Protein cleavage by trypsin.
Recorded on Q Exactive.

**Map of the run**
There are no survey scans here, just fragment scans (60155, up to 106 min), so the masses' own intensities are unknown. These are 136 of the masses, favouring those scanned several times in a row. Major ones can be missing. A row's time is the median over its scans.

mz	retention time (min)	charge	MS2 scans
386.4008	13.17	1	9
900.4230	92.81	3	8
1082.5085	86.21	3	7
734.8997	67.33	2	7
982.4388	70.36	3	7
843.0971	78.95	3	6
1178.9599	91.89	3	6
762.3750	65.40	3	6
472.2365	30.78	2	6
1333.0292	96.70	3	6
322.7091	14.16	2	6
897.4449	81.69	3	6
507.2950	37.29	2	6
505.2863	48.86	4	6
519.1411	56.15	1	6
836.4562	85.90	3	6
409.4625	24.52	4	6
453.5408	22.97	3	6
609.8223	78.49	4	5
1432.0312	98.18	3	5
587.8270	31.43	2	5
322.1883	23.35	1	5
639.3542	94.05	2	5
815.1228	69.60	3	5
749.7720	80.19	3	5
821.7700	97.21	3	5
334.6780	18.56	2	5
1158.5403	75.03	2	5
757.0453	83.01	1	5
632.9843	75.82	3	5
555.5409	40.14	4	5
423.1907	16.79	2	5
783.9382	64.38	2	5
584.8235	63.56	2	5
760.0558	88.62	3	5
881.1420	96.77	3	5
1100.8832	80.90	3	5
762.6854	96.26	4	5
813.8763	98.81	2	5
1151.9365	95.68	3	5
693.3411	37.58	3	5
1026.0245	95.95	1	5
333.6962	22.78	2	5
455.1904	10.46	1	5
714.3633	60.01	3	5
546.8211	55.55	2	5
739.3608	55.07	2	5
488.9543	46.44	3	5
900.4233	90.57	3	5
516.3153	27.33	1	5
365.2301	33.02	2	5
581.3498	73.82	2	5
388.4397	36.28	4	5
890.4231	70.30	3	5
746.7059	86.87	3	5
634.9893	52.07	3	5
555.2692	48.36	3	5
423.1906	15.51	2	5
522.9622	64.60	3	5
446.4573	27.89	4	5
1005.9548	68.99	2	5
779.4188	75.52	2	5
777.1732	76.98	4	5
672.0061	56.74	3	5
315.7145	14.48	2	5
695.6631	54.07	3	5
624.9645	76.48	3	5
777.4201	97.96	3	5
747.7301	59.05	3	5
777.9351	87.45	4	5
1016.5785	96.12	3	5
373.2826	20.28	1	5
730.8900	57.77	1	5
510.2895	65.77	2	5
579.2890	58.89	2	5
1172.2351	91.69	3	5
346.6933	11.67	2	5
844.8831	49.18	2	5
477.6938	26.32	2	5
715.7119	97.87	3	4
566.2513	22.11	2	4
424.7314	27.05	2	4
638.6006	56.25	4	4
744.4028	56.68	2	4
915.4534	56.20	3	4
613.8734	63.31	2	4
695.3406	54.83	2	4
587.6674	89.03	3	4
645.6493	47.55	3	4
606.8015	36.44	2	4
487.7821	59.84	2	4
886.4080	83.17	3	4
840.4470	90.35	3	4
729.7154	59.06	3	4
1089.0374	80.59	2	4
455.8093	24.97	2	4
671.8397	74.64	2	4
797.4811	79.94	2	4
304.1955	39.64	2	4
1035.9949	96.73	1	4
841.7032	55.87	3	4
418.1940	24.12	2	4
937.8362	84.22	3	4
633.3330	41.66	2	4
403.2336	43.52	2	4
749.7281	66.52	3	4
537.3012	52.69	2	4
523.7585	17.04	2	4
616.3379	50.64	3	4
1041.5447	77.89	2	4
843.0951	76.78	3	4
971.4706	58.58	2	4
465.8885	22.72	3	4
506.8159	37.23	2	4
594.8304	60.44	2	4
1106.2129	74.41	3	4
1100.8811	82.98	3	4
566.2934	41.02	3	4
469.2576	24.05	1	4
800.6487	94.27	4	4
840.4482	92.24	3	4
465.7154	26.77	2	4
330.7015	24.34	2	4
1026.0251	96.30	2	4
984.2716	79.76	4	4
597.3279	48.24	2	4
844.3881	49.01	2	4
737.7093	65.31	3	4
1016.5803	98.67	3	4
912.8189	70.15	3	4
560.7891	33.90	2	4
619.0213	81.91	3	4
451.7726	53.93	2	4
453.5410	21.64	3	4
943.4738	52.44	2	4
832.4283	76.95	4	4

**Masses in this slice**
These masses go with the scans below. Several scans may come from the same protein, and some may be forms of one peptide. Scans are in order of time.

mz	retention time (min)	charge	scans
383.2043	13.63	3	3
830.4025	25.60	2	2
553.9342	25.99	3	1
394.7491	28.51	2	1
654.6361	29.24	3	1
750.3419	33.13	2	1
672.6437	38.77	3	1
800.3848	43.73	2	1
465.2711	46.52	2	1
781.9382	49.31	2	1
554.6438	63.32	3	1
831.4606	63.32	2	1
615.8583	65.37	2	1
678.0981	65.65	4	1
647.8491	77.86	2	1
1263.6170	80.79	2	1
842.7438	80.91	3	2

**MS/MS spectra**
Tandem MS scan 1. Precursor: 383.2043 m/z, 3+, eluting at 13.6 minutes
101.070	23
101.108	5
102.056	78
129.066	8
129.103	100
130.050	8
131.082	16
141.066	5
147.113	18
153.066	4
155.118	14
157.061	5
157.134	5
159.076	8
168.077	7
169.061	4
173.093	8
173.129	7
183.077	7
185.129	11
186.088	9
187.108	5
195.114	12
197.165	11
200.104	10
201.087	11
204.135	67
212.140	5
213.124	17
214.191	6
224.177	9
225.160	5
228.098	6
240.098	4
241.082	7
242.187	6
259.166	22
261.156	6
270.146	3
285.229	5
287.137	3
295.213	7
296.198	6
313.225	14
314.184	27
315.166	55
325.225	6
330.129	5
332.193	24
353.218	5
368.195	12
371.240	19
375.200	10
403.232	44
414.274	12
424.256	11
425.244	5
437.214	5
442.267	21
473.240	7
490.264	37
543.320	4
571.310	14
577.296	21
Peak assignments:
  147.11 y1+
  204.14 y2+
  332.19 y3+
  403.23 y4+
  490.26 y5+
  577.30 y6+
  242.19 b2+
  313.23 b3+
  442.27 b4+
  571.31 b5+
  129.10 y1-H2O+
  187.11 y2-NH3+
  314.18 y3-H2O+
  315.17 y3-NH3+
  473.24 y5-NH3+
  224.18 b2-H2O+
  225.16 b2-NH3+
  295.21 b3-H2O+
  296.20 b3-NH3+
  424.26 b4-H2O+
  425.24 b4-NH3+
  213.12 b4-NH3++
  101.11 a1+
  214.19 a2+
  285.23 a3+
  414.27 a4+
  131.08 int SA-CO
  141.07 int SA-H2O
  157.13 int LA-CO
  159.08 int SA
  173.09 int AE-CO
  183.08 int AE-H2O
  185.13 int LA
  186.09 int QG
  200.10 int AQ
  201.09 int AE
  287.14 int SAQ
  330.13 int AEE
  101.07 immonium Q
  102.06 immonium E
Best candidate: KLAEESSAQGK (confidence 80%); else KLAEESGTQGK (confidence 15%)
The fragments do not clearly separate these candidates.

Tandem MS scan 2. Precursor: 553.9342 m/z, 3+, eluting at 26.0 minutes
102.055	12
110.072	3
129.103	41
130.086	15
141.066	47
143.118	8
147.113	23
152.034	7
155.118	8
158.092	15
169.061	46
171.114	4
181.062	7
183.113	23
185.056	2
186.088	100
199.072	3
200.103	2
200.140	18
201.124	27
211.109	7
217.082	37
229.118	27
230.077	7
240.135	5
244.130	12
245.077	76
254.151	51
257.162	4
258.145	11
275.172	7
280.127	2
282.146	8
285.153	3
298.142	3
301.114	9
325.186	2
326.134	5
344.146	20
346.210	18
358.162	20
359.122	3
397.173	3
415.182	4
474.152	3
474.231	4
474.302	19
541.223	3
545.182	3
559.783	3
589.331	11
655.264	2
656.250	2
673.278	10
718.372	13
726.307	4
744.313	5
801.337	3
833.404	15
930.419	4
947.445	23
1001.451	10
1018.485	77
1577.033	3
Peak assignments:
  147.11 y1+
  275.17 y2+
  346.21 y3+
  474.30 y4+
  589.33 y5+
  718.37 y6+
  833.40 y7+
  947.45 y8+
  474.23 y8++
  1018.49 y9+
  186.09 b2+
  129.10 y1-H2O+
  130.09 y1-NH3+
  257.16 y2-H2O+
  258.15 y2-NH3+
  930.42 y8-NH3+
  1001.45 y9-NH3+
  169.06 b2-NH3+
  282.15 b3-NH3+
  397.17 b4-NH3+
  158.09 a2+
  143.12 int VA-CO
  171.11 int VA
  200.10 int AQ
  200.14 int KA
  201.12 int ID-CO
  217.08 int DE-CO
  229.12 int ID
  230.08 int ND
  244.13 int DK
  245.08 int DE
  301.11 int AND
  326.13 int DEV-H2O
  344.15 int DEV
  358.16 int IDE
  359.12 int NDE
  415.18 int DEVA
  102.06 immonium E
Best candidate: ANIDEVANDEDKAQK (confidence 99%)

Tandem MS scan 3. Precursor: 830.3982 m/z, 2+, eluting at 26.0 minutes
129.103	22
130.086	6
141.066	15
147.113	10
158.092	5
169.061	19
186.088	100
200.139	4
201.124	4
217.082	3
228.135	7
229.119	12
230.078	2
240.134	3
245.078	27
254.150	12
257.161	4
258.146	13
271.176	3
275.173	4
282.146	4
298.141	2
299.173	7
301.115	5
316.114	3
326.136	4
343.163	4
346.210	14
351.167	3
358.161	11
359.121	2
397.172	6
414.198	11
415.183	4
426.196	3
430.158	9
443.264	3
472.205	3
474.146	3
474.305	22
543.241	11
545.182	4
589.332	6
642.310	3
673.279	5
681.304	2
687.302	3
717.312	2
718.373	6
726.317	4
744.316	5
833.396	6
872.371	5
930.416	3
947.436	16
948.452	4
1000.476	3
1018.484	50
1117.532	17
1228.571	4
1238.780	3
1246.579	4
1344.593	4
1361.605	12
The same neutral mass as scan 2, at another charge and at about the same time. Shared peaks include that scan's y2+, y3+, y4+, y5+, y6+, y7+, y8+ and y9+.
Peak assignments:
  147.11 y1+
  275.17 y2+
  346.21 y3+
  474.31 y4+
  589.33 y5+
  718.37 y6+
  833.40 y7+
  947.44 y8+
  1018.48 y9+
  1117.53 y10+
  1246.58 y11+
  1361.61 y12+
  681.30 y12++
  186.09 b2+
  299.17 b3+
  414.20 b4+
  543.24 b5+
  642.31 b6+
  129.10 y1-H2O+
  130.09 y1-NH3+
  257.16 y2-H2O+
  258.15 y2-NH3+
  930.42 y8-NH3+
  1000.48 y9-H2O+
  1228.57 y11-H2O+
  1344.59 y12-NH3+
  169.06 b2-NH3+
  282.15 b3-NH3+
  397.17 b4-NH3+
  158.09 a2+
  271.18 a3+
  200.14 int KA
  201.12 int ID-CO
  217.08 int DE-CO
  228.14 int NI
  229.12 int ID
  230.08 int ND
  245.08 int DE
  301.12 int AND
  343.16 int NID
  358.16 int IDE
  359.12 int NDE
  415.18 int DEVA
  430.16 int ANDE
  472.21 int NIDE
  474.15 int NDED
Best candidate: ANIDEVANDEDKAQK (confidence 99%)

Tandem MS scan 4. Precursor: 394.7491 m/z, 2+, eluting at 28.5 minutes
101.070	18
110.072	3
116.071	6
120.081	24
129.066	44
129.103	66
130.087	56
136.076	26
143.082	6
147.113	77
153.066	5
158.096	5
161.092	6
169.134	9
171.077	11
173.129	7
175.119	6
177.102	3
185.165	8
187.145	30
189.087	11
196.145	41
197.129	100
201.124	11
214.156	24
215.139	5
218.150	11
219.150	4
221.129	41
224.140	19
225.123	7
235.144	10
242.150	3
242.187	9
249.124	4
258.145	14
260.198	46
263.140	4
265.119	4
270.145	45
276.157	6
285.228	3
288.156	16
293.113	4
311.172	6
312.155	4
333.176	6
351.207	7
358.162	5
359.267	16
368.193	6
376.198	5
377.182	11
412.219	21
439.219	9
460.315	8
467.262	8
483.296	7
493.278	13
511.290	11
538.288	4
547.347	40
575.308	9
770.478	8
Peak assignments:
  147.11 y1+
  260.20 y2+
  359.27 y3+
  460.32 y4+
  547.35 y5+
  242.15 b2+
  129.10 y1-H2O+
  130.09 y1-NH3+
  242.19 y2-H2O+
  224.14 b2-H2O+
  225.12 b2-NH3+
  311.17 b3-H2O+
  312.16 b3-NH3+
  412.22 b4-H2O+
  511.29 b5-H2O+
  101.07 a1+
  214.16 a2+
  270.15 int STV-H2O
  288.16 int STV
Best candidate: QISTVLK (confidence 99%)

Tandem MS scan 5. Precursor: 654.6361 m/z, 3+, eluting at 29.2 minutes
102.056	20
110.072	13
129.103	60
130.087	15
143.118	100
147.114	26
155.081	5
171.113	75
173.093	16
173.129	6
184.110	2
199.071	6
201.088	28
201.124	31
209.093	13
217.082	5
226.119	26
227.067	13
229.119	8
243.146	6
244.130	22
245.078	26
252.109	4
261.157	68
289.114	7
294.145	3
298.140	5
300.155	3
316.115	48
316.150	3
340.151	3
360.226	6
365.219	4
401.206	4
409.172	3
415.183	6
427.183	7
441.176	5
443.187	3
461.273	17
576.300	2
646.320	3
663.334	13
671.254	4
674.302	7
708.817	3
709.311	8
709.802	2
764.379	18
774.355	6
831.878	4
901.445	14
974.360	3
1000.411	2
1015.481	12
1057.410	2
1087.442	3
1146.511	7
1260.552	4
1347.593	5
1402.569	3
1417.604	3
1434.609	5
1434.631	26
Peak assignments:
  147.11 y1+
  261.16 y2+
  360.23 y3+
  461.27 y4+
  576.30 y5+
  663.33 y6+
  764.38 y7+
  901.45 y8+
  1015.48 y9+
  1146.51 y10+
  1260.55 y11+
  1347.59 y12+
  674.30 y12++
  1434.63 y13+
  774.36 y14++
  831.88 y15++
  171.11 b2+
  300.16 b3+
  415.18 b4+
  129.10 y1-H2O+
  130.09 y1-NH3+
  243.15 y2-H2O+
  244.13 y2-NH3+
  1417.60 y13-NH3+
  708.82 y13-H2O++
  709.31 y13-NH3++
  143.12 a2+
  173.09 int AE-CO
  173.13 int LS-CO
  199.07 int DT-H2O
  201.09 int AE
  201.12 int LS
  217.08 int DT
  227.07 int ED-H2O
  229.12 int DL
  245.08 int ED
  252.11 int NH
  289.11 int SSN
  298.14 int DLS-H2O
  316.12 int AED
  316.15 int DLS
  441.18 int HTSD
  102.06 immonium E
  110.07 immonium H
Best candidate: VAEDLSSNMNHTSDTVNK (confidence 99%)

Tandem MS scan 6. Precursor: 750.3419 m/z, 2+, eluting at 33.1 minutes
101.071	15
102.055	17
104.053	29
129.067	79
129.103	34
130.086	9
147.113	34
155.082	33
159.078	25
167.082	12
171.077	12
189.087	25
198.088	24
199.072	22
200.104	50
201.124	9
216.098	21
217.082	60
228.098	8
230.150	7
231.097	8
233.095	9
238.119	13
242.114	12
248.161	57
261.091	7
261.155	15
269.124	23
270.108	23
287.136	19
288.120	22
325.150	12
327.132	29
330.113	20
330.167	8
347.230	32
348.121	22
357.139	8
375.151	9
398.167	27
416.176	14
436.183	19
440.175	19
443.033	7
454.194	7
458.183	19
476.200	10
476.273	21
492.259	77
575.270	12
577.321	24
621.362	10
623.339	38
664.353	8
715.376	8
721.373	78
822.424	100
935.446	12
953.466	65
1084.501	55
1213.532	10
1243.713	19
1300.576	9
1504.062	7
Peak assignments:
  147.11 y1+
  248.16 y2+
  347.23 y3+
  476.27 y4+
  577.32 y5+
  664.35 y6+
  721.37 y7+
  822.42 y8+
  953.47 y9+
  1084.50 y10+
  1300.58 y12+
  129.07 b2+
  200.10 b3+
  287.14 b4+
  416.18 b5+
  129.10 y1-H2O+
  130.09 y1-NH3+
  230.15 y2-H2O+
  935.45 y9-H2O+
  269.12 b4-H2O+
  398.17 b5-H2O+
  101.07 a2+
  159.08 int AS
  171.08 int ST-H2O
  189.09 int ST
  198.09 int GAS-H2O
  199.07 int SE-H2O
  201.12 int VT
  216.10 int GAS
  217.08 int SE
  231.10 int TE
  233.10 int MT
  261.09 int EM
  270.11 int ASE-H2O
  288.12 int ASE
  330.11 int SEM-H2O
  330.17 int TEV
  348.12 int SEM
  375.15 int GSTE
  102.06 immonium E
  104.05 immonium M
Best candidate: AGASEMMTGSTEVTK (confidence 99%)

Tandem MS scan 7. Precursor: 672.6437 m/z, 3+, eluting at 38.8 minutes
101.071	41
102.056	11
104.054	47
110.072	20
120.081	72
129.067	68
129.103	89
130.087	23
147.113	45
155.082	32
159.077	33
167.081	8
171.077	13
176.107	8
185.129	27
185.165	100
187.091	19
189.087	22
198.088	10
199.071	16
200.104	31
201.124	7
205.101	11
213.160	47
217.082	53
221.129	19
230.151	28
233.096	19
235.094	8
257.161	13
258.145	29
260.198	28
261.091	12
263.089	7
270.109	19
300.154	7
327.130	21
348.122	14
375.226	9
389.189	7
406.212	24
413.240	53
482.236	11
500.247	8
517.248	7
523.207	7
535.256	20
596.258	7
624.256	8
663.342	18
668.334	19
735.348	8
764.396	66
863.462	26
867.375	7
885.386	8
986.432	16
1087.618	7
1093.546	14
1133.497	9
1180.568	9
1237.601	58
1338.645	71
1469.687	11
Against scan 6, this peptide measures about 516.24 Da heavier. Shared peaks include scan 6's b2+, b3+ and y1+. Shifted by that mass: that scan's y2+ to 764.40 (y6+ here), y3+ to 863.46 (y7+ here), y5+ to 1093.55 (y9+ here), y6+ to 1180.57 (y10+ here), y7+ to 1237.60 (y11+ here).
Peak assignments:
  147.11 y1+
  406.21 y3+
  535.26 y4+
  663.34 y5+
  764.40 y6+
  863.46 y7+
  1093.55 y9+
  1180.57 y10+
  1237.60 y11+
  1338.65 y12+
  1469.69 y13+
  735.35 y13++
  129.07 b2+
  200.10 b3+
  129.10 y1-H2O+
  130.09 y1-NH3+
  257.16 y2-H2O+
  258.15 y2-NH3+
  389.19 y3-NH3+
  517.25 y4-H2O+
  101.07 a2+
  348.12 int SEM
  102.06 immonium E
  104.05 immonium M
Best candidate: AGASEMMTGSTEVTKEMQK (confidence 99%)
Probable co-eluting peptide: LVFTGC(cam)PAHTATA, charge 2, m/z 673.33; its peaks: b2+ 213.16, y5+ 500.25, y7+ 668.33, y9+ 885.39, y10+ 986.43, y11+ 1133.50

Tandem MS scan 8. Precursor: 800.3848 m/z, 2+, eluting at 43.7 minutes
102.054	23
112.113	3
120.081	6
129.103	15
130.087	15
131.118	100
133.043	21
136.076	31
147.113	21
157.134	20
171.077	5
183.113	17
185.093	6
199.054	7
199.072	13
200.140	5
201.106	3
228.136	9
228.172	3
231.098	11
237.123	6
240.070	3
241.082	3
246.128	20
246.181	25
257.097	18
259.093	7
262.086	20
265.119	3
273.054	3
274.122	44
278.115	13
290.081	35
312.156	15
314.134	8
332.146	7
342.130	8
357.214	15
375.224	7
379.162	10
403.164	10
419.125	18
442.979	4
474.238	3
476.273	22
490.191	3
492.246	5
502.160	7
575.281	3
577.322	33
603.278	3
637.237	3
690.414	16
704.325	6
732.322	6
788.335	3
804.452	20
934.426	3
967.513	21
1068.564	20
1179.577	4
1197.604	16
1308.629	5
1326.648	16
Peak assignments:
  147.11 y1+
  246.18 y2+
  375.22 y3+
  476.27 y4+
  577.32 y5+
  690.41 y6+
  804.45 y7+
  967.51 y8+
  1068.56 y9+
  1197.60 y10+
  1326.65 y11+
  274.12 b2+
  403.16 b3+
  129.10 y1-H2O+
  130.09 y1-NH3+
  228.17 y2-H2O+
  357.21 y3-H2O+
  1179.58 y10-H2O+
  1308.63 y11-H2O+
  246.13 a2+
  200.14 int NL-CO
  228.14 int NL
  231.10 int ET
  237.12 int TY-CO
  241.08 int EE-H2O
  259.09 int EE
  262.09 int C(cam)E-CO
  265.12 int TY
  278.12 int YN
  290.08 int C(cam)E
  314.13 int TTE-H2O
  332.15 int TTE
  379.16 int TYN
  419.13 int C(cam)EE
  492.25 int TYNL
  102.05 immonium E
  133.04 immonium C(cam)
  136.08 immonium Y
Best candidate: LC(cam)EETYNLTTEVK (confidence 99%)

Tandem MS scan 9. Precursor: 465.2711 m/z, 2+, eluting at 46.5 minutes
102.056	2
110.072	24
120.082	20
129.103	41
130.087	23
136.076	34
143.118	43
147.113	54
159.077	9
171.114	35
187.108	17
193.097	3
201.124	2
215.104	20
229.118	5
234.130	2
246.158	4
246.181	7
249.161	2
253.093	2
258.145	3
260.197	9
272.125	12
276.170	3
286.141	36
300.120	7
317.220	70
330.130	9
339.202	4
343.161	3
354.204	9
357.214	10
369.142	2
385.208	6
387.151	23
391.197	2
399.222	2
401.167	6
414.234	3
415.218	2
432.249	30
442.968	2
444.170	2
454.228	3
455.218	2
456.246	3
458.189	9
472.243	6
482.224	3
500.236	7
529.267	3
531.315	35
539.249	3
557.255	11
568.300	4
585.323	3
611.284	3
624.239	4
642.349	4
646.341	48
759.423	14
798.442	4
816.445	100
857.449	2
Peak assignments:
  147.11 y1+
  260.20 y2+
  317.22 y3+
  432.25 y4+
  531.32 y5+
  646.34 y6+
  759.42 y7+
  816.45 y8+
  171.11 b2+
  399.22 b4+
  129.10 y1-H2O+
  130.09 y1-NH3+
  414.23 y4-H2O+
  415.22 y4-NH3+
  798.44 y8-H2O+
  143.12 a2+
  187.11 int DV-CO
  201.12 int ID-CO
  215.10 int DV
  229.12 int ID
  272.13 int VDG
  286.14 int GID
  330.13 int DVD
  385.21 int GIDV
  387.15 int DVDG
Best candidate: IGIDVDGIK (confidence 99%)

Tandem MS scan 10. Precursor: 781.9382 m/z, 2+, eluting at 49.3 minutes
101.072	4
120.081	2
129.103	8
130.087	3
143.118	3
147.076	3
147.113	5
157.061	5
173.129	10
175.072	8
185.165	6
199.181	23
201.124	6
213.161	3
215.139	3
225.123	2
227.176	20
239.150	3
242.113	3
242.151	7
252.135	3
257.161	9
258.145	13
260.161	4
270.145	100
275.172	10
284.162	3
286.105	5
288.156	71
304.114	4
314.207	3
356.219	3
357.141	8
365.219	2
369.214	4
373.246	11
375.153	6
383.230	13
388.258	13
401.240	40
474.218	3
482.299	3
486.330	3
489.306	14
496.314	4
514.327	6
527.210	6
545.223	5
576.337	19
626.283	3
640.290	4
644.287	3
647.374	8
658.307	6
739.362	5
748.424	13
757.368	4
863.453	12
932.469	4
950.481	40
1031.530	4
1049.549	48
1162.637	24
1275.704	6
Peak assignments:
  147.11 y1+
  275.17 y2+
  388.26 y3+
  489.31 y4+
  576.34 y5+
  647.37 y6+
  748.42 y7+
  863.45 y8+
  950.48 y9+
  1049.55 y10+
  1162.64 y11+
  175.07 b2+
  288.16 b3+
  401.24 b4+
  514.33 b5+
  129.10 y1-H2O+
  130.09 y1-NH3+
  257.16 y2-H2O+
  258.15 y2-NH3+
  932.47 y9-H2O+
  1031.53 y10-H2O+
  157.06 b2-H2O+
  270.15 b3-H2O+
  383.23 b4-H2O+
  496.31 b5-H2O+
  147.08 a2+
  260.16 a3+
  373.25 a4+
  486.33 a5+
  173.13 int SI-CO
  185.17 int IV-CO
  199.18 int II-CO
  201.12 int SI
  213.16 int IV
  215.14 int TL
  227.18 int II
  242.15 int LQ
  286.11 int SDT-H2O
  304.11 int SDT
  314.21 int SII
  375.15 int SDTA
  101.07 immonium Q
Best candidate: SSIIIVSDTASTLQK (confidence 99%)

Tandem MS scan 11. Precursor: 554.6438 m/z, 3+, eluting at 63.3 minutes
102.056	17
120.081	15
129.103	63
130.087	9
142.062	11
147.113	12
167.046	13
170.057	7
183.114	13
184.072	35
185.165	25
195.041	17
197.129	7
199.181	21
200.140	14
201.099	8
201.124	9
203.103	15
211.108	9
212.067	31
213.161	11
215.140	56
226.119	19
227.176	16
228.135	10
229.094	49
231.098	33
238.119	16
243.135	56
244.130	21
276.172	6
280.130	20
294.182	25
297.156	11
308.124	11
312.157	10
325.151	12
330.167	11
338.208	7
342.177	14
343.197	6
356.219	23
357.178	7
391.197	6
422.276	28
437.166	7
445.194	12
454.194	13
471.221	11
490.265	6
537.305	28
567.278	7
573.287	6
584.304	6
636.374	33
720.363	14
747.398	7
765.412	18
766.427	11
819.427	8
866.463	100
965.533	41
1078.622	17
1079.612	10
Peak assignments:
  147.11 y1+
  294.18 y2+
  422.28 y3+
  537.31 y4+
  636.37 y5+
  765.41 y6+
  866.46 y7+
  965.53 y8+
  1078.62 y9+
  229.09 b2+
  342.18 b3+
  471.22 b4+
  584.30 b5+
  129.10 y1-H2O+
  130.09 y1-NH3+
  276.17 y2-H2O+
  747.40 y6-H2O+
  212.07 b2-NH3+
  325.15 b3-NH3+
  454.19 b4-NH3+
  567.28 b5-NH3+
  201.10 a2+
  183.11 int VT-H2O
  185.17 int LV-CO
  199.18 int IL-CO
  200.14 int NI-CO
  201.12 int VT
  203.10 int TE-CO
  213.16 int LV
  215.14 int IE-CO
  227.18 int IL
  228.14 int NI
  231.10 int TE
  243.14 int IE
  244.13 int DK
  312.16 int VTE-H2O
  330.17 int VTE
  338.21 int IEI-H2O
  343.20 int VDK
  356.22 int IEI
  357.18 int NIE
  391.20 int DKF
  445.19 int TEVD
  490.27 int VDKF
  102.06 immonium E
  120.08 immonium F
Best candidate: NNIEILVTEVDKFK (confidence 99%)

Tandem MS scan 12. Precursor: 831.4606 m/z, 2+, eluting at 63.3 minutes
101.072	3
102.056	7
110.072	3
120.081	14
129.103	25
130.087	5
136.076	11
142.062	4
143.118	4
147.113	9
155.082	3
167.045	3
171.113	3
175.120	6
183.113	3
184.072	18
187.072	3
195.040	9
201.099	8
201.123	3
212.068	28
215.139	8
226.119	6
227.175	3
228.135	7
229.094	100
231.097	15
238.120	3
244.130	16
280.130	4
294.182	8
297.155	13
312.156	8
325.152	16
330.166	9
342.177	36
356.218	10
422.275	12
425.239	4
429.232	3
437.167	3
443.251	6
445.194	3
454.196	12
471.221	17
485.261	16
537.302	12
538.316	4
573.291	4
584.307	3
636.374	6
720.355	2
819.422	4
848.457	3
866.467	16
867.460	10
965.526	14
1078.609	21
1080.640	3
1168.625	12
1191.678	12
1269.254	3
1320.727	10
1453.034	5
Same neutral mass as scan 11, in a different charge state and at about the same time. Shared peaks include scan 11's y1+, y2+, y3+, y4+, y5+, y7+, y8+ and y9+.
Peak assignments:
  147.11 y1+
  294.18 y2+
  422.28 y3+
  537.30 y4+
  636.37 y5+
  866.47 y7+
  965.53 y8+
  1078.61 y9+
  1191.68 y10+
  1320.73 y11+
  229.09 b2+
  342.18 b3+
  471.22 b4+
  584.31 b5+
  129.10 y1-H2O+
  130.09 y1-NH3+
  848.46 y7-H2O+
  212.07 b2-NH3+
  325.15 b3-NH3+
  454.20 b4-NH3+
  201.10 a2+
  183.11 int VT-H2O
  201.12 int VT
  227.18 int IL
  228.14 int NI
  231.10 int TE
  244.13 int DK
  312.16 int VTE-H2O
  330.17 int VTE
  356.22 int IEI
  429.23 int VTEV
  443.25 int LVTE
  445.19 int TEVD
  102.06 immonium E
  120.08 immonium F
Best candidate: NNIEILVTEVDKFK (confidence 99%)

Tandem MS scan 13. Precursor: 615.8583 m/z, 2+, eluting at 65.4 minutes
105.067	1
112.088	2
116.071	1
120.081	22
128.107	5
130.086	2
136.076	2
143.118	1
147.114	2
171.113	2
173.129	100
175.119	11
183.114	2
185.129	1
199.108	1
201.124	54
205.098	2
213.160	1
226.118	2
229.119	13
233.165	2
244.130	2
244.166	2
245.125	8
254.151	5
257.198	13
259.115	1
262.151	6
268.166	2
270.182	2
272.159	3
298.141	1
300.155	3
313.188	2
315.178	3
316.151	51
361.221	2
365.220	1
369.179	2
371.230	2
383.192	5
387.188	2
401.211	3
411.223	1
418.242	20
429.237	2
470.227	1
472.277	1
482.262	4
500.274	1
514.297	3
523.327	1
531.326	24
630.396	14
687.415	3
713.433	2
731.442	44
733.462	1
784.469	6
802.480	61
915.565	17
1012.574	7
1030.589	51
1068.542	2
Peak assignments:
  175.12 y1+
  262.15 y2+
  361.22 y3+
  418.24 y4+
  531.33 y5+
  630.40 y6+
  731.44 y7+
  802.48 y8+
  915.57 y9+
  1030.59 y10+
  201.12 b2+
  316.15 b3+
  429.24 b4+
  500.27 b5+
  245.13 y2-NH3+
  401.21 y4-NH3+
  514.30 y5-NH3+
  713.43 y7-H2O+
  784.47 y8-H2O+
  1012.57 y10-H2O+
  183.11 b2-H2O+
  298.14 b3-H2O+
  411.22 b4-H2O+
  482.26 b5-H2O+
  173.13 a2+
  472.28 a5+
  143.12 int LG-CO
  171.11 int LG
  185.13 int IA
  213.16 int VL
  226.12 int GVS-H2O
  229.12 int ID
  244.13 int GVS
  254.15 int ATV-H2O
  270.18 int VLG
  272.16 int ATV
  300.16 int DIA
  371.23 int TVLG
  112.09 immonium R-NH3
Best candidate: SIDIATVLGVSR (confidence 99%)

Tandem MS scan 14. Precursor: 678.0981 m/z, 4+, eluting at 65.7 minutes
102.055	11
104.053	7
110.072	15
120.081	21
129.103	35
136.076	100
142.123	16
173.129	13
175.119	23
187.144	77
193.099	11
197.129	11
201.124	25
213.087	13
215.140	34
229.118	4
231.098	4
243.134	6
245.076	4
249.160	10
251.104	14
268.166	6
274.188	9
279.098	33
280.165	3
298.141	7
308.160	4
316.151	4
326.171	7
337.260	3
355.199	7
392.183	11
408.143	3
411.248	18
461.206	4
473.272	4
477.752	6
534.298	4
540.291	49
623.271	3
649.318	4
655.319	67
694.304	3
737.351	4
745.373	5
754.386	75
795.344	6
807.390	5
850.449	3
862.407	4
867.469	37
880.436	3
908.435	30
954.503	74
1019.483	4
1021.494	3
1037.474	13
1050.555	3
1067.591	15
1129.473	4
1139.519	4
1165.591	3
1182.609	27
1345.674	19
Peak assignments:
  175.12 y1+
  274.19 y2+
  411.25 y3+
  540.29 y4+
  655.32 y5+
  754.39 y6+
  867.47 y7+
  954.50 y8+
  477.75 y8++
  1067.59 y9+
  534.30 y9++
  1182.61 y10+
  1345.67 y11+
  215.14 b2+
  745.37 b7+
  908.44 b8+
  737.35 y6-NH3+
  850.45 y7-NH3+
  1050.56 y9-NH3+
  1165.59 y10-NH3+
  197.13 b2-H2O+
  268.17 b3-H2O+
  355.20 b4-H2O+
  187.14 a2+
  173.13 int LS-CO
  201.12 int LS
  213.09 int ET-H2O
  229.12 int DL
  231.10 int ET
  243.13 int LE
  245.08 int ED
  251.10 int DY-CO
  279.10 int DY
  298.14 int DLS-H2O
  316.15 int DLS
  392.18 int DYL
  408.14 int EDY
  102.06 immonium E
  110.07 immonium H
  136.08 immonium Y
Best candidate: ITASKEDYLETIYDLSLVDEHVR (confidence 99%)

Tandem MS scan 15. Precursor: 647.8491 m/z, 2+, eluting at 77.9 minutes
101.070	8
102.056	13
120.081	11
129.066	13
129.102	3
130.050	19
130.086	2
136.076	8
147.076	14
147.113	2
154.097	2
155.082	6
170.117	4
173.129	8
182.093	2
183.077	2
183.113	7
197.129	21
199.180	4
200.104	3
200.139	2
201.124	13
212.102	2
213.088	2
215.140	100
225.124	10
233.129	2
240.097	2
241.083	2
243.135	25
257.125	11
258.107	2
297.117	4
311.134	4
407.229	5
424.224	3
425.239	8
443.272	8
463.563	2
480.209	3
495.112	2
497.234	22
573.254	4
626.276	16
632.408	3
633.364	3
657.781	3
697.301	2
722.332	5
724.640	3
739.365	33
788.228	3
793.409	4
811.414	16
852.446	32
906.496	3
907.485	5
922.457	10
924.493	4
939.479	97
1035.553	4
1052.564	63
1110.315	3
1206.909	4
Peak assignments: nothing assigned
Best candidate: none found

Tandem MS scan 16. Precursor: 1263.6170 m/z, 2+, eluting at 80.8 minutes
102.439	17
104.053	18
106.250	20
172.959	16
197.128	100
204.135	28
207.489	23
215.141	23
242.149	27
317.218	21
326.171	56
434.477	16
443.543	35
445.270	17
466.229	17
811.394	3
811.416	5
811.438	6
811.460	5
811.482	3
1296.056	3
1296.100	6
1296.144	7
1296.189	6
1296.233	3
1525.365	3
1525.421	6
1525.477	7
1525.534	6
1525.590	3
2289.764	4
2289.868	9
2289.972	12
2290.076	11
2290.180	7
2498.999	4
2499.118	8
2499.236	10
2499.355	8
Peak assignments:
  204.14 y2+
  317.22 y3+
  445.27 y4+
  215.14 b2+
  197.13 b2-H2O+
  326.17 b3-H2O+
  242.15 int IQ
  104.05 immonium M
Best candidate: LTEISALMTDSMDEMTAGAIQIGK (confidence 60%); else another sequence or form (confidence 40%)

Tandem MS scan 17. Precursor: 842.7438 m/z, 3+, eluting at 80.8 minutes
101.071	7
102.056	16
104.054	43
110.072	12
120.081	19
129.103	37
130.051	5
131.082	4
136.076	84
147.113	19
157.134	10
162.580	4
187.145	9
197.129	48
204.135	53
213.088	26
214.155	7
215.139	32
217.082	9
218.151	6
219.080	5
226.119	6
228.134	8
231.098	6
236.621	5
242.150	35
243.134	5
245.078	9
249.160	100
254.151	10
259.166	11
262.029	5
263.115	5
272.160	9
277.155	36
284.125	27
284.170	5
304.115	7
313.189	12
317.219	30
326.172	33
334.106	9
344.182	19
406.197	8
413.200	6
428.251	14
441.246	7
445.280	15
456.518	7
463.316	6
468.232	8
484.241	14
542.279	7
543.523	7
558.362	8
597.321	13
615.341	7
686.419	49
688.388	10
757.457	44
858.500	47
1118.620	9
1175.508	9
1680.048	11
Peak assignments:
  147.11 y1+
  204.14 y2+
  317.22 y3+
  445.28 y4+
  558.36 y5+
  686.42 y7+
  757.46 y8+
  858.50 y9+
  215.14 b2+
  344.18 b3+
  615.34 b6+
  129.10 y1-H2O+
  428.25 y4-NH3+
  197.13 b2-H2O+
  326.17 b3-H2O+
  597.32 b6-H2O+
  187.15 a2+
  213.09 int TE-H2O
  214.16 int IQ-CO
  217.08 int TD
  219.08 int SM
  231.10 int TE
  242.15 int IQ
  243.13 int EI
  245.08 int DE
  254.15 int ISA-H2O
  272.16 int ISA
  304.12 int TDS
  313.19 int AIQ
  334.11 int DSM
  101.07 immonium Q
  102.06 immonium E
  104.05 immonium M
Best candidate: LTEISALMTDSMDEMTAGAIQIGK (confidence 90%)

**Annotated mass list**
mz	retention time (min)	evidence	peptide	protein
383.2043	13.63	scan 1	KLAEESSAQGK (uncertain)	HAMP domain-containing protein (A0AAE6IUF3), if the peptide is right
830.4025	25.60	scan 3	ANIDEVANDEDKAQK	HAMP domain-containing protein (A0AAE6IUF3)
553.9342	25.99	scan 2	ANIDEVANDEDKAQK	HAMP domain-containing protein (A0AAE6IUF3)
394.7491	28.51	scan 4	QISTVLK	HAMP domain-containing protein (A0AAE6IUF3)
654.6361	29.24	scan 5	VAEDLSSNMNHTSDTVNK	HAMP domain-containing protein (A0AAE6IUF3)
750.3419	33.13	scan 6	AGASEMMTGSTEVTK	HAMP domain-containing protein (A0AAE6IUF3)
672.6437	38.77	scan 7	AGASEMMTGSTEVTKEMQK	HAMP domain-containing protein (A0AAE6IUF3)
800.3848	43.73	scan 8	LC(cam)EETYNLTTEVK	HAMP domain-containing protein (A0AAE6IUF3)
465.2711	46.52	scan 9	IGIDVDGIK	HAMP domain-containing protein (A0AAE6IUF3)
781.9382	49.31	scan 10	SSIIIVSDTASTLQK	HAMP domain-containing protein (A0AAE6IUF3)
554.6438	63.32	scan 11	NNIEILVTEVDKFK	HAMP domain-containing protein (A0AAE6IUF3)
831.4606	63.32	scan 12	NNIEILVTEVDKFK	HAMP domain-containing protein (A0AAE6IUF3)
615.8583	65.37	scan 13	SIDIATVLGVSR	Transcriptional regulator MntR (A0A0B7GPH2)
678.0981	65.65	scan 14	ITASKEDYLETIYDLSLVDEHVR	Transcriptional regulator MntR (A0A0B7GPH2)
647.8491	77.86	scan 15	unlabelled	-
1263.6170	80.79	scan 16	LTEISALMTDSMDEMTAGAIQIGK (uncertain)	HAMP domain-containing protein (A0AAE6IUF3), if the peptide is right
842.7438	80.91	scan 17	LTEISALMTDSMDEMTAGAIQIGK	HAMP domain-containing protein (A0AAE6IUF3)

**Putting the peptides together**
- Scans 2, 3, 4, 5, 6, 7, 8, 9, 10, 11, 12 and 17: 10 peptides of HAMP domain-containing protein (FUT82_10270, A0AAE6IUF3, Treponema phagedenis). These scans cover residues 371-412, 564-570, 574-601, 637-679 and 693-706 of its 708 residues. Scans 1 and 16 may belong here too.
- Scans 13 and 14: 2 peptides of Transcriptional regulator MntR (TPHV1_10127, A0A0B7GPH2, Treponema phagedenis). These scans cover residues 27-61 of its 170 residues.